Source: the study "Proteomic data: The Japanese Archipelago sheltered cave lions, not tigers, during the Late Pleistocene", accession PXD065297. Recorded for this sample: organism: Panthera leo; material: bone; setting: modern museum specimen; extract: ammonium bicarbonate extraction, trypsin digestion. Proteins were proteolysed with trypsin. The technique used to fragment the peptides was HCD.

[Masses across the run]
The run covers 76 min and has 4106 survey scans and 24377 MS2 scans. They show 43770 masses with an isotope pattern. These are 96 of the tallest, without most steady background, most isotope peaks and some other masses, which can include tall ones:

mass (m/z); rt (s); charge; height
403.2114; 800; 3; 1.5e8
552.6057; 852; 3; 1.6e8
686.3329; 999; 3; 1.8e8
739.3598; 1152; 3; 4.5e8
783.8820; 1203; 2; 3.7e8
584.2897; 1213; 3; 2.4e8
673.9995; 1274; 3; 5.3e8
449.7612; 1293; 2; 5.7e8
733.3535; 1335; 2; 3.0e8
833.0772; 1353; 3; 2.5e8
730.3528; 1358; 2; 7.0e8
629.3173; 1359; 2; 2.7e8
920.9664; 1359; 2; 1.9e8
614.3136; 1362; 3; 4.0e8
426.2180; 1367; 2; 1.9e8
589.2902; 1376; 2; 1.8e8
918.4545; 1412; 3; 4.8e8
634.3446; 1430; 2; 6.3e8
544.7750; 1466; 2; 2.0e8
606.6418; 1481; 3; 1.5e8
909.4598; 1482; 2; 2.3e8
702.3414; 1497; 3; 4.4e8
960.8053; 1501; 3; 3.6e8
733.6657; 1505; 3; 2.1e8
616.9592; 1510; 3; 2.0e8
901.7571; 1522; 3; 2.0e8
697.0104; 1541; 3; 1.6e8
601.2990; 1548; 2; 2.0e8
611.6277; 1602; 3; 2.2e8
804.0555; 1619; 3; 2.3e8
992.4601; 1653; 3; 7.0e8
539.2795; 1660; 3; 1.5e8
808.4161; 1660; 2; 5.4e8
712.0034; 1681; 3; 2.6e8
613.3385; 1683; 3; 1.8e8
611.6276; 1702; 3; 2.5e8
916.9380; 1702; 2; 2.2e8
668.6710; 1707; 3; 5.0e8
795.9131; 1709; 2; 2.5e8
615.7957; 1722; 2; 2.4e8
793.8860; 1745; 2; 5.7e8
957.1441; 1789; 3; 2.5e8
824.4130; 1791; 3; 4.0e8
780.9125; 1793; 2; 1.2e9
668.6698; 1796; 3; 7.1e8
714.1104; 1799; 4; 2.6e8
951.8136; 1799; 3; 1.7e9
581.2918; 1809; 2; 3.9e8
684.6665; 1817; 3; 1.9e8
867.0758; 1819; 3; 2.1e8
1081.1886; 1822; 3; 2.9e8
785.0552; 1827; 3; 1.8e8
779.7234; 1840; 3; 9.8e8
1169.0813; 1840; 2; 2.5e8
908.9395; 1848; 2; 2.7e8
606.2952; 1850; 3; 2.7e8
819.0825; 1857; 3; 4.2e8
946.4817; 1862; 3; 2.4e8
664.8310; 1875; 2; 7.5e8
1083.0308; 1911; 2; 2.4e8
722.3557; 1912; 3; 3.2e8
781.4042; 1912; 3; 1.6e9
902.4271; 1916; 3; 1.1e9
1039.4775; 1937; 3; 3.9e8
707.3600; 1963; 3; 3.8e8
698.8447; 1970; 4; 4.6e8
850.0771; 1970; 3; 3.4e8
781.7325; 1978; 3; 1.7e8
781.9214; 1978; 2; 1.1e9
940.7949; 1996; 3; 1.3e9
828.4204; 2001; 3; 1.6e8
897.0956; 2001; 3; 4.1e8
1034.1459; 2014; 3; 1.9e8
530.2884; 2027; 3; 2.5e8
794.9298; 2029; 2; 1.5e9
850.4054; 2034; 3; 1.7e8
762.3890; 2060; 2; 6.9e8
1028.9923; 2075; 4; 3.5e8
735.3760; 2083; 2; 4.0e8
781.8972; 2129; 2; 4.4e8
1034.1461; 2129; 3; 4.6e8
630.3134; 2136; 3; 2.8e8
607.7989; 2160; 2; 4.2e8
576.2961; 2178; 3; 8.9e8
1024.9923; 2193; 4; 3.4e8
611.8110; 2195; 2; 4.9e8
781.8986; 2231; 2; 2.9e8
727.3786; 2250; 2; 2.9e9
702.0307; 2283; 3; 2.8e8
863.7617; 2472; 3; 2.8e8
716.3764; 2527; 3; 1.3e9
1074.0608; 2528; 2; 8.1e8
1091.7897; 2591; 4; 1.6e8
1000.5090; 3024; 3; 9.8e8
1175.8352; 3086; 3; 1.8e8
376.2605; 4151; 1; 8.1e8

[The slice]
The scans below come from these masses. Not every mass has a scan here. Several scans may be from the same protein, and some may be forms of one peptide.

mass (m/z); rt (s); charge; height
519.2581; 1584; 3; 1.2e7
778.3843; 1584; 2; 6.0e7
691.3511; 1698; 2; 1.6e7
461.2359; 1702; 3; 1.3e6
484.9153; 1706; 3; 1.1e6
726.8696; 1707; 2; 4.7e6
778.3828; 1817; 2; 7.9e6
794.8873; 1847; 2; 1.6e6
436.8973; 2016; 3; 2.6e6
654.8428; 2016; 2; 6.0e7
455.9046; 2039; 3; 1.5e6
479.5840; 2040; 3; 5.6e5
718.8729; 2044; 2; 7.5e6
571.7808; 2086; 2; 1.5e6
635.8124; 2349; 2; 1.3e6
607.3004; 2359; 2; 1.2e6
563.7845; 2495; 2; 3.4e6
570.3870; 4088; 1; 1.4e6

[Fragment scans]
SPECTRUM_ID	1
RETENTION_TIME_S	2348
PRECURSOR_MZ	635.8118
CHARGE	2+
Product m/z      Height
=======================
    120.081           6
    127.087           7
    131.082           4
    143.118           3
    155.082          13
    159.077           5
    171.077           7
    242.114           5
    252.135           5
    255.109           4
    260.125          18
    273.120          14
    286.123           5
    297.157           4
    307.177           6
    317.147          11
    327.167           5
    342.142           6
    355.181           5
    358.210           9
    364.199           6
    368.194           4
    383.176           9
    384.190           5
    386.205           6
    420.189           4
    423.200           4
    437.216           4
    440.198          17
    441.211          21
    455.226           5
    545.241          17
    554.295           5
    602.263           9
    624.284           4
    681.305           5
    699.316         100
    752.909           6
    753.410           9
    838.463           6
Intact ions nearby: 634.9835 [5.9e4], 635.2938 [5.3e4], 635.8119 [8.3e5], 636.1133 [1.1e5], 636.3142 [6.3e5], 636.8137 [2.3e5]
Possible peptides:
  SAGGISVPGPMGPSG (confidence 99%)
Ion assignments:
| m/z | ion |
|---|---|
| 260.125 | y3+ |
| 317.147 | y4+ |
| 545.241 | y6+ |
| 602.263 | y7+ |
| 699.316 | y8+ |
| 159.077 | b2+ |
| 273.120 | b4+ |
| 386.205 | b5+ |
| 242.114 | y3-H2O+ |
| 681.305 | y8-H2O+ |
| 255.109 | b4-H2O+ |
| 368.194 | b5-H2O+ |
| 455.226 | b6-H2O+ |
| 554.295 | b7-H2O+ |
| 131.082 | a2+ |
| 358.210 | a5+ |
| 127.087 | PG-CO internal |
| 155.082 | PG internal |
| 252.135 | PGP internal |
| 286.123 | GPM internal |
| 383.176 | PGPM internal |
| 440.198 | PGPMG internal |

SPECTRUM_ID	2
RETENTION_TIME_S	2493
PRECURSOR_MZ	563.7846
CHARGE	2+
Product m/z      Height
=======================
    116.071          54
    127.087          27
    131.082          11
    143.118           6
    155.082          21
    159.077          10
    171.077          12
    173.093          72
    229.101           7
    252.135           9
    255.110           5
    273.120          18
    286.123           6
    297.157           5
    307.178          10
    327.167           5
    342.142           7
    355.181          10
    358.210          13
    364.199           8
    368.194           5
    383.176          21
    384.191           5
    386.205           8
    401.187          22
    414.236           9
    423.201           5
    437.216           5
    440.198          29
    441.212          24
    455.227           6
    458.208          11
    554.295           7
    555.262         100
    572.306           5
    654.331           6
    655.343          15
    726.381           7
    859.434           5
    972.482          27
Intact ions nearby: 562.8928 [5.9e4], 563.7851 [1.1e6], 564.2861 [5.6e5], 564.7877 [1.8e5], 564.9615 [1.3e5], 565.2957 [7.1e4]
Against scan 1, the neutral mass is about 144.05 Da lighter. Shared peaks include that scan's b2+, b4+ and b5+. Moved by the same mass: that scan's y3+ to 116.071 (y1+ here), y4+ to 173.093 (y2+ here), y6+ to 401.187 (y4+ here), y7+ to 458.208 (y5+ here), y8+ to 555.262 (y6+ here).
Possible peptides:
  SAGGISVPGPMGP (confidence 99%)
Ion assignments:
| m/z | ion |
|---|---|
| 116.071 | y1+ |
| 173.093 | y2+ |
| 401.187 | y4+ |
| 458.208 | y5+ |
| 555.262 | y6+ |
| 654.331 | y7+ |
| 159.077 | b2+ |
| 273.120 | b4+ |
| 386.205 | b5+ |
| 572.306 | b7+ |
| 726.381 | b9+ |
| 155.082 | y2-H2O+ |
| 286.123 | y3-H2O+ |
| 383.176 | y4-H2O+ |
| 255.110 | b4-H2O+ |
| 368.194 | b5-H2O+ |
| 455.227 | b6-H2O+ |
| 554.295 | b7-H2O+ |
| 131.082 | a2+ |
| 358.210 | a5+ |
| 229.101 | PM internal |
| 252.135 | PGP internal |
| 440.198 | PGPMG internal |

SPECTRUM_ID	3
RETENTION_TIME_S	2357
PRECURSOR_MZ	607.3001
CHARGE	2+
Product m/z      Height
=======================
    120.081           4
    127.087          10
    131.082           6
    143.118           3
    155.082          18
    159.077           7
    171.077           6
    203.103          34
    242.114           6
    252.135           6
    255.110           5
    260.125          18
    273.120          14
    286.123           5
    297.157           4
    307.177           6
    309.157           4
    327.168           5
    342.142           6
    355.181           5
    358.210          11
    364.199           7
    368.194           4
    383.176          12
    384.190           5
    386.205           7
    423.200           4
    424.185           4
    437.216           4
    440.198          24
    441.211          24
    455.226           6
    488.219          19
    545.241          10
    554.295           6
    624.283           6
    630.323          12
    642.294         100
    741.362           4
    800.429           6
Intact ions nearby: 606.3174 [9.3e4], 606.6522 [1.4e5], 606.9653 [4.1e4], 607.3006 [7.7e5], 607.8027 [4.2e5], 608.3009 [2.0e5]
Relative to scan 1, the neutral mass is about 57.02 Da lighter. Shared peaks include scan 1's b2+, b4+ and b5+. Moved by the same mass: scan 1's y3+ to 203.103 (y2+ here), y4+ to 260.125 (y3+ here), y6+ to 488.219 (y5+ here), y7+ to 545.241 (y6+ here), y8+ to 642.294 (y7+ here).
Possible peptides:
  SAGGISVPGPMGPS (confidence 99%)
Ion assignments:
| m/z | ion |
|---|---|
| 203.103 | y2+ |
| 260.125 | y3+ |
| 488.219 | y5+ |
| 545.241 | y6+ |
| 642.294 | y7+ |
| 741.362 | y8+ |
| 159.077 | b2+ |
| 273.120 | b4+ |
| 386.205 | b5+ |
| 242.114 | y3-H2O+ |
| 624.283 | y7-H2O+ |
| 255.110 | b4-H2O+ |
| 368.194 | b5-H2O+ |
| 455.226 | b6-H2O+ |
| 554.295 | b7-H2O+ |
| 131.082 | a2+ |
| 358.210 | a5+ |
| 127.087 | PG-CO internal |
| 155.082 | PG internal |
| 252.135 | PGP internal |
| 286.123 | GPM internal |
| 383.176 | PGPM internal |
| 440.198 | PGPMG internal |

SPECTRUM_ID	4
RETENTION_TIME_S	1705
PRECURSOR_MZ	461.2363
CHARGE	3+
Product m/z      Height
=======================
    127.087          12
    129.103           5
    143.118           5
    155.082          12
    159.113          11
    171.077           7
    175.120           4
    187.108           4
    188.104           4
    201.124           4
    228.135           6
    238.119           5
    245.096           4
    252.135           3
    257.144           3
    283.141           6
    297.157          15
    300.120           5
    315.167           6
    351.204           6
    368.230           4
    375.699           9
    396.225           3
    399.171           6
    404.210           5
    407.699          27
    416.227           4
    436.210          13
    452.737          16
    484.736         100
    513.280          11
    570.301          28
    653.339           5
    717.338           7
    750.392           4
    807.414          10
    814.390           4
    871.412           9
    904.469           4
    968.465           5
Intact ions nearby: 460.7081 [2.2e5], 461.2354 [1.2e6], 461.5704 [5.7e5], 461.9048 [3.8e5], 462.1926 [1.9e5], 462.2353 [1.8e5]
Possible peptides:
  GGISVPGPM[Oxidation]GPSGPR (confidence 95%)
Ion assignments:
| m/z | ion |
|---|---|
| 175.120 | y1+ |
| 416.227 | y4+ |
| 513.280 | y5+ |
| 257.144 | y5++ |
| 570.301 | y6+ |
| 717.338 | y7+ |
| 814.390 | y8+ |
| 407.699 | y8++ |
| 871.412 | y9+ |
| 436.210 | y9++ |
| 968.465 | y10+ |
| 484.736 | y10++ |
| 228.135 | b3+ |
| 315.167 | b4+ |
| 653.339 | y7-CH4SO+ |
| 750.392 | y8-CH4SO+ |
| 375.699 | y8-CH4SO++ |
| 807.414 | y9-CH4SO+ |
| 404.210 | y9-CH4SO++ |
| 904.469 | y10-CH4SO+ |
| 452.737 | y10-CH4SO++ |
| 297.157 | b4-H2O+ |
| 396.225 | b5-H2O+ |
| 127.087 | PG-CO internal |
| 155.082 | PG internal |
| 159.113 | SV-CO internal |
| 187.108 | SV internal |
| 201.124 | IS internal |
| 245.096 | PM[Oxidation] internal |
| 252.135 | PGP internal |
| 351.204 | VPGP internal |
| 399.171 | PGPM[Oxidation] internal |

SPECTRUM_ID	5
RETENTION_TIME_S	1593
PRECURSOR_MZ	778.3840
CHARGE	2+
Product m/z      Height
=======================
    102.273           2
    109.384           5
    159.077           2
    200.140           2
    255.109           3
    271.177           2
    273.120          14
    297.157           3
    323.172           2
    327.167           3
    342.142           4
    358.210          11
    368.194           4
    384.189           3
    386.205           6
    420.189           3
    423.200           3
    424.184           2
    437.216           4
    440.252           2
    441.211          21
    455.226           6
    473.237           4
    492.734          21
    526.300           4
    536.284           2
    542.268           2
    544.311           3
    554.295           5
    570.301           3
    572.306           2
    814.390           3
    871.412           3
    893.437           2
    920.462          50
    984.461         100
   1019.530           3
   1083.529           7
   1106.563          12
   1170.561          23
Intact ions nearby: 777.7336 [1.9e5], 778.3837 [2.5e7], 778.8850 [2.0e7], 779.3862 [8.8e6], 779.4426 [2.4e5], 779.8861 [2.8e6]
Relative to scan 4, the neutral mass is about 174.07 Da heavier. The peaks in common include that scan's y6+, y8+ and y9+.
Possible peptides:
  SAGGISVP[Oxidation]GPM[Oxidation]GPSGPR (confidence 65%)
  SAGGISVP[Oxidation]GP[Oxidation]MGPSGPR (confidence 20%)
Ion assignments (best match):
| m/z | ion |
|---|---|
| 570.301 | y6+ |
| 814.390 | y8+ |
| 871.412 | y9+ |
| 984.461 | y10+ |
| 492.734 | y10++ |
| 1083.529 | y11+ |
| 542.268 | y11++ |
| 1170.561 | y12+ |
| 159.077 | b2+ |
| 273.120 | b4+ |
| 386.205 | b5+ |
| 473.237 | b6+ |
| 572.306 | b7+ |
| 920.462 | y10-CH4SO+ |
| 1019.530 | y11-CH4SO+ |
| 1106.563 | y12-CH4SO+ |
| 255.109 | b4-H2O+ |
| 368.194 | b5-H2O+ |
| 455.226 | b6-H2O+ |
| 554.295 | b7-H2O+ |
| 358.210 | a5+ |
| 544.311 | a7+ |

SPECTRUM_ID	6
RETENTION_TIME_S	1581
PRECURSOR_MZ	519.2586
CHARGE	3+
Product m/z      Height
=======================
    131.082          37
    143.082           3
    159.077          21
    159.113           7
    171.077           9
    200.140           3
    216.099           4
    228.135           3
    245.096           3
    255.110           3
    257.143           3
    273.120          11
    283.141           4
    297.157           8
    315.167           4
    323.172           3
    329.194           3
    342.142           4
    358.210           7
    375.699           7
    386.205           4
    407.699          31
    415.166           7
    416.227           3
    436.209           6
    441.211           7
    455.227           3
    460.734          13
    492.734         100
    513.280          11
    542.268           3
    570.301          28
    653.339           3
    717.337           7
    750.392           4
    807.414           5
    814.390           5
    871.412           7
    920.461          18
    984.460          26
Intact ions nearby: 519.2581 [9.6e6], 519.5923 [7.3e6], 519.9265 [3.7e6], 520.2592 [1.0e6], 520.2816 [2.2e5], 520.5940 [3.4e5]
Against scan 4, this peptide measures about 174.07 Da heavier. Shared peaks include that scan's y5+, y5++, y6+, y7+, y8+, y8++, y9+ and y9++.
Possible peptides:
  SAGGISVP[Oxidation]GPM[Oxidation]GPSGPR (confidence 85%)
Ion assignments:
| m/z | ion |
|---|---|
| 329.194 | y3+ |
| 416.227 | y4+ |
| 513.280 | y5+ |
| 257.143 | y5++ |
| 570.301 | y6+ |
| 717.337 | y7+ |
| 814.390 | y8+ |
| 407.699 | y8++ |
| 871.412 | y9+ |
| 436.209 | y9++ |
| 984.460 | y10+ |
| 492.734 | y10++ |
| 542.268 | y11++ |
| 159.077 | b2+ |
| 216.099 | b3+ |
| 273.120 | b4+ |
| 386.205 | b5+ |
| 653.339 | y7-CH4SO+ |
| 750.392 | y8-CH4SO+ |
| 375.699 | y8-CH4SO++ |
| 807.414 | y9-CH4SO+ |
| 920.461 | y10-CH4SO+ |
| 460.734 | y10-CH4SO++ |
| 255.110 | b4-H2O+ |
| 455.227 | b6-H2O+ |
| 131.082 | a2+ |
| 358.210 | a5+ |
| 143.082 | P[Oxidation]G-CO internal |
| 171.077 | P[Oxidation]G internal |
| 228.135 | GGI internal |
| 245.096 | PM[Oxidation] internal |
| 315.167 | GGIS internal |
| 415.166 | P[Oxidation]GPM[Oxidation] internal |

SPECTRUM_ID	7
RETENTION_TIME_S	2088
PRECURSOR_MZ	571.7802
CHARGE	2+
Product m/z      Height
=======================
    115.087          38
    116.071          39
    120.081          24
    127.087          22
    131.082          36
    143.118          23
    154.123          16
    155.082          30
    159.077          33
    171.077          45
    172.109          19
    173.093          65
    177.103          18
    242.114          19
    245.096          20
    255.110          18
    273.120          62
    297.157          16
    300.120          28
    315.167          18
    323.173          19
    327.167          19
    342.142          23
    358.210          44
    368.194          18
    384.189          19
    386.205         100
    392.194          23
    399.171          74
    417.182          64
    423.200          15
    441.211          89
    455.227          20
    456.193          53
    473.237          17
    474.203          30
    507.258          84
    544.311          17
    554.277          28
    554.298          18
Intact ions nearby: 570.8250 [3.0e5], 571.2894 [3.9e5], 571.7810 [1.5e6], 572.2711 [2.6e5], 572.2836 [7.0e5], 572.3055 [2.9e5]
Compared with scan 2, the neutral mass is about 15.99 Da heavier. Shared peaks include scan 2's b2+, b4+, b5+, y1+ and y2+. Shifted by that mass: that scan's y4+ to 417.182, y5+ to 474.203.
Possible peptides:
  SAGGISVPGPM[Oxidation]GP (confidence 55%)
  SAGGISVPGP[Oxidation]MGP (confidence 30%)
  SAGGISVP[Oxidation]GPMGP (confidence 15%)
Ion assignments (best match):
| m/z | ion |
|---|---|
| 116.071 | y1+ |
| 173.093 | y2+ |
| 417.182 | y4+ |
| 474.203 | y5+ |
| 159.077 | b2+ |
| 273.120 | b4+ |
| 386.205 | b5+ |
| 473.237 | b6+ |
| 155.082 | y2-H2O+ |
| 399.171 | y4-H2O+ |
| 507.258 | y6-CH4SO+ |
| 255.110 | b4-H2O+ |
| 368.194 | b5-H2O+ |
| 455.227 | b6-H2O+ |
| 554.298 | b7-H2O+ |
| 131.082 | a2+ |
| 358.210 | a5+ |
| 315.167 | GGIS internal |
| 456.193 | PGPM[Oxidation]G internal |

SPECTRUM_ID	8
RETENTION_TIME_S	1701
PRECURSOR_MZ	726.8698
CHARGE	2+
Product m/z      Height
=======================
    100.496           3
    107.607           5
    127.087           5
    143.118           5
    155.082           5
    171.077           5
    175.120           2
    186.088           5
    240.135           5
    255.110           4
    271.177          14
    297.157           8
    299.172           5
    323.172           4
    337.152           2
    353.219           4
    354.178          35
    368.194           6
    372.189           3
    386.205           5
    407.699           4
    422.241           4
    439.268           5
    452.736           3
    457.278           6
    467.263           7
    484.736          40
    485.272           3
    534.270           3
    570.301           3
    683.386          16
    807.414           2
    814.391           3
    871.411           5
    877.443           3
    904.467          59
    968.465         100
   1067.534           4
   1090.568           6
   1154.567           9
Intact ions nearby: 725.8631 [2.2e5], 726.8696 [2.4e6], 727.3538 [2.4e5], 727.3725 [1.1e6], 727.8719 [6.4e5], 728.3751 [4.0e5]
Relative to scan 4, this peptide measures about 71.04 Da heavier. The peaks in common include scan 4's y1+, y6+, y8+, y8++, y9+, y10+ and y10++. Moved by the same mass: that scan's b3+ to 299.172 (b4+ here), b4+ to 386.205 (b5+ here).
Possible peptides:
  AGGISVPGPM[Oxidation]GPSGPR (confidence 85%)
  AGGISVPGP[Oxidation]MGPSGPR (confidence 10%)
Ion assignments (best match):
| m/z | ion |
|---|---|
| 175.120 | y1+ |
| 570.301 | y6+ |
| 814.391 | y8+ |
| 407.699 | y8++ |
| 871.411 | y9+ |
| 968.465 | y10+ |
| 484.736 | y10++ |
| 1067.534 | y11+ |
| 534.270 | y11++ |
| 1154.567 | y12+ |
| 186.088 | b3+ |
| 299.172 | b4+ |
| 386.205 | b5+ |
| 485.272 | b6+ |
| 807.414 | y9-CH4SO+ |
| 904.467 | y10-CH4SO+ |
| 452.736 | y10-CH4SO++ |
| 1090.568 | y12-CH4SO+ |
| 368.194 | b5-H2O+ |
| 467.263 | b6-H2O+ |
| 271.177 | a4+ |
| 457.278 | a6+ |
| 127.087 | PG-CO internal |
| 155.082 | PG internal |

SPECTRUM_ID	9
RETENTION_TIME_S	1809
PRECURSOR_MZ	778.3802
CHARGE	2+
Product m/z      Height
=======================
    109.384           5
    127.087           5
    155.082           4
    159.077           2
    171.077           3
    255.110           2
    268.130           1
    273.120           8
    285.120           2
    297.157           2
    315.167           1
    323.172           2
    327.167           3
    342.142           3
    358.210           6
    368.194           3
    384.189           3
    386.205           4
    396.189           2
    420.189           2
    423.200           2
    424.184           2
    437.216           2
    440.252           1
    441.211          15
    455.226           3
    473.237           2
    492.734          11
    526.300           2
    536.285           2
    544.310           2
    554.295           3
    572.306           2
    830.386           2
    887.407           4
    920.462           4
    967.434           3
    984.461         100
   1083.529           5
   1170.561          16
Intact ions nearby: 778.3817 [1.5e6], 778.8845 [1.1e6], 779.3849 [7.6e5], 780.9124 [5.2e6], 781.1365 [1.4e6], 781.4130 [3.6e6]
Possible peptides:
  SAGGISVPGP[Oxidation]M[Oxidation]GPSGPR (confidence 10%)
  SAGGISVPGPM[Oxidation]GPSGP[Oxidation]R (confidence 10%)
  SAGGISVPGPM[Oxidation]GP[Oxidation]SGPR (confidence 10%)
Ion assignments (best match):
| m/z | ion |
|---|---|
| 830.386 | y8+ |
| 887.407 | y9+ |
| 984.461 | y10+ |
| 492.734 | y10++ |
| 1083.529 | y11+ |
| 1170.561 | y12+ |
| 159.077 | b2+ |
| 273.120 | b4+ |
| 386.205 | b5+ |
| 473.237 | b6+ |
| 572.306 | b7+ |
| 920.462 | y10-CH4SO+ |
| 967.434 | y10-NH3+ |
| 255.110 | b4-H2O+ |
| 368.194 | b5-H2O+ |
| 455.226 | b6-H2O+ |
| 554.295 | b7-H2O+ |
| 358.210 | a5+ |
| 544.310 | a7+ |
| 127.087 | PG-CO internal |
| 155.082 | PG internal |
| 171.077 | GP[Oxidation] internal |
| 268.130 | PGP[Oxidation] internal |
| 315.167 | GGIS internal |

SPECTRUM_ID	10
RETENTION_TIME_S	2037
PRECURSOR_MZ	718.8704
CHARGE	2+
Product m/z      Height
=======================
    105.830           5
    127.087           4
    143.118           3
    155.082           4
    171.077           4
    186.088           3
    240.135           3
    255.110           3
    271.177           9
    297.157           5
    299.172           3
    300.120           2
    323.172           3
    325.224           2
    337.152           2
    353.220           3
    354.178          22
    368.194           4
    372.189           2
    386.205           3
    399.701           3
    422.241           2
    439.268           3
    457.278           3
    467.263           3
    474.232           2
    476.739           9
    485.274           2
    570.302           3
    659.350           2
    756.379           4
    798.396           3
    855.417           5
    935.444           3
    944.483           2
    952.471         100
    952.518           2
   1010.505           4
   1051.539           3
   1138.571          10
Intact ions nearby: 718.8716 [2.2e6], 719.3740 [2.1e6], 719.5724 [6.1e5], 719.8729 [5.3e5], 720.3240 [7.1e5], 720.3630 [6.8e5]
Against scan 8, the neutral mass is about 16.00 Da lighter. The peaks in common include scan 8's b3+, b4+, b5+, b6+ and y6+. Shifted by that mass, divided by the ion's charge: that scan's y8+ to 798.396, y8++ to 399.701, y9+ to 855.417, y10+ to 952.471, y10++ to 476.739.
Possible peptides:
  AGGISVPGPMGPSGPR (confidence 90%)
Ion assignments:
| m/z | ion |
|---|---|
| 570.302 | y6+ |
| 798.396 | y8+ |
| 399.701 | y8++ |
| 855.417 | y9+ |
| 952.471 | y10+ |
| 476.739 | y10++ |
| 1051.539 | y11+ |
| 1138.571 | y12+ |
| 186.088 | b3+ |
| 299.172 | b4+ |
| 386.205 | b5+ |
| 485.274 | b6+ |
| 935.444 | y10-NH3+ |
| 368.194 | b5-H2O+ |
| 467.263 | b6-H2O+ |
| 271.177 | a4+ |
| 457.278 | a6+ |
| 127.087 | PG-CO internal |
| 155.082 | PG internal |

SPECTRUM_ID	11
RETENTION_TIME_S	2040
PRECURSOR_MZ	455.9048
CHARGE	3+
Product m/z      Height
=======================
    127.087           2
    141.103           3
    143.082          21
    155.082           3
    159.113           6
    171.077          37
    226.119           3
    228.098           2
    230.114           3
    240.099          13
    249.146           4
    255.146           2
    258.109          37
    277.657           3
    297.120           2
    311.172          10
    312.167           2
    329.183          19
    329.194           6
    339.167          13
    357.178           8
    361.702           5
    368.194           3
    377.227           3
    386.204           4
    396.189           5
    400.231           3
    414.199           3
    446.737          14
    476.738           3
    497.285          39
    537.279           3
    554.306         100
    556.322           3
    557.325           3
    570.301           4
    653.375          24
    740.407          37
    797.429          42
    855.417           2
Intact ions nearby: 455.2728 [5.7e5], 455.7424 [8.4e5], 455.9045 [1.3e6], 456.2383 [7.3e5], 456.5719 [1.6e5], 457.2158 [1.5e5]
Relative to scan 4, the neutral mass is about 15.99 Da lighter. Recurring here: scan 4's y6+. Shifted by that mass, divided by the ion's charge: scan 4's y9+ to 855.417, y10++ to 476.738.
Possible peptides:
  GGISVPGPMGPSGPR (confidence 65%)
Ion assignments:
| m/z | ion |
|---|---|
| 329.194 | y3+ |
| 570.301 | y6+ |
| 855.417 | y9+ |
| 476.738 | y10++ |
| 255.146 | y2-NH3+ |
| 312.167 | y3-NH3+ |

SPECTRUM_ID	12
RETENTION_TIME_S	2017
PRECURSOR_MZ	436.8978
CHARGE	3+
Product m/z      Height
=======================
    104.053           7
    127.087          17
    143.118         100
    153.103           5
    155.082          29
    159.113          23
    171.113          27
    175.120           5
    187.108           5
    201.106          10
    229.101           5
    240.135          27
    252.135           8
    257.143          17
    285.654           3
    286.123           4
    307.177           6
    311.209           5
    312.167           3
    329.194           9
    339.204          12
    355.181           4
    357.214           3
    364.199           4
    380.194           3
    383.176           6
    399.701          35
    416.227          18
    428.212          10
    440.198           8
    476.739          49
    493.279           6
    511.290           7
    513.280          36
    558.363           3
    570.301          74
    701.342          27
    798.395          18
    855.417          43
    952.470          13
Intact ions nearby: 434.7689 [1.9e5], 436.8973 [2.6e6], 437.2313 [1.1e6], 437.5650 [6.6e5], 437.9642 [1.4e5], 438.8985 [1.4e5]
Relative to scan 10, the neutral mass is about 128.05 Da lighter. Shared peaks include that scan's y6+, y8+, y8++, y9+, y10+ and y10++. Moved by the same mass: scan 10's b4+ to 171.113 (b2+ here), b6+ to 357.214 (b4+ here).
Possible peptides:
  GISVPGPMGPSGPR (confidence 99%)
Ion assignments:
| m/z | ion |
|---|---|
| 175.120 | y1+ |
| 329.194 | y3+ |
| 416.227 | y4+ |
| 513.280 | y5+ |
| 257.143 | y5++ |
| 570.301 | y6+ |
| 285.654 | y6++ |
| 701.342 | y7+ |
| 798.395 | y8+ |
| 399.701 | y8++ |
| 855.417 | y9+ |
| 428.212 | y9++ |
| 952.470 | y10+ |
| 476.739 | y10++ |
| 380.194 | y12+++ |
| 171.113 | b2+ |
| 357.214 | b4+ |
| 511.290 | b6+ |
| 312.167 | y3-NH3+ |
| 153.103 | b2-H2O+ |
| 240.135 | b3-H2O+ |
| 339.204 | b4-H2O+ |
| 493.279 | b6-H2O+ |
| 143.118 | a2+ |
| 127.087 | PG-CO internal |
| 155.082 | PG internal |
| 159.113 | SV-CO internal |
| 187.108 | SV internal |
| 201.106 | PM-CO internal |
| 229.101 | PM internal |
| 252.135 | PGP internal |
| 286.123 | GPM internal |
| 383.176 | PGPM internal |
| 440.198 | PGPMG internal |
| 104.053 | imm. M |

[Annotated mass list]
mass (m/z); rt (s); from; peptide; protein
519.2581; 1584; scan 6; SAGGISVP[Oxidation]GPM[Oxidation]GPSGPR; COL1A1
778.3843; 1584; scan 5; SAGGISVP[Oxidation]GPM[Oxidation]GPSGPR (site uncertain); COL1A1
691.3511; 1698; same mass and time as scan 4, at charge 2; GGISVPGPM[Oxidation]GPSGPR; COL1A1
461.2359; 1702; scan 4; GGISVPGPM[Oxidation]GPSGPR; COL1A1
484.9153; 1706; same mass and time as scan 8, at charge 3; AGGISVPGPM[Oxidation]GPSGPR (site uncertain); COL1A1
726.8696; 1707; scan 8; AGGISVPGPM[Oxidation]GPSGPR (site uncertain); COL1A1
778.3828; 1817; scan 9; SAGGISVPGP[Oxidation]M[Oxidation]GPSGPR (only a guess); COL1A1, if the peptide is right
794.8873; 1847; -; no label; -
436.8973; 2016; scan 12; GISVPGPMGPSGPR; COL1A1
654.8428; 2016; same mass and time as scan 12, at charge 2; GISVPGPMGPSGPR; COL1A1
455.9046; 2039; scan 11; GGISVPGPMGPSGPR (uncertain); COL1A1, if the peptide is right
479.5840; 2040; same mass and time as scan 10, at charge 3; AGGISVPGPMGPSGPR; COL1A1
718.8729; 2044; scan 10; AGGISVPGPMGPSGPR; COL1A1
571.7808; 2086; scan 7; SAGGISVPGPM[Oxidation]GP (site uncertain); COL1A1
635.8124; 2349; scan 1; SAGGISVPGPMGPSG; COL1A1
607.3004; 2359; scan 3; SAGGISVPGPMGPS; COL1A1
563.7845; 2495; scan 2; SAGGISVPGPMGP; COL1A1
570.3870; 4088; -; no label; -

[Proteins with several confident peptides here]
- Scans 1, 2, 3, 4, 5, 6, 7, 8, 10 and 12: 7 peptides of Collagen type I alpha 1 chain (COL1A1, A0A8C8Y4U8, Panthera leo). These scans cover residues 168-184 of its 1461 residues. Scans 9 and 11 may belong here too.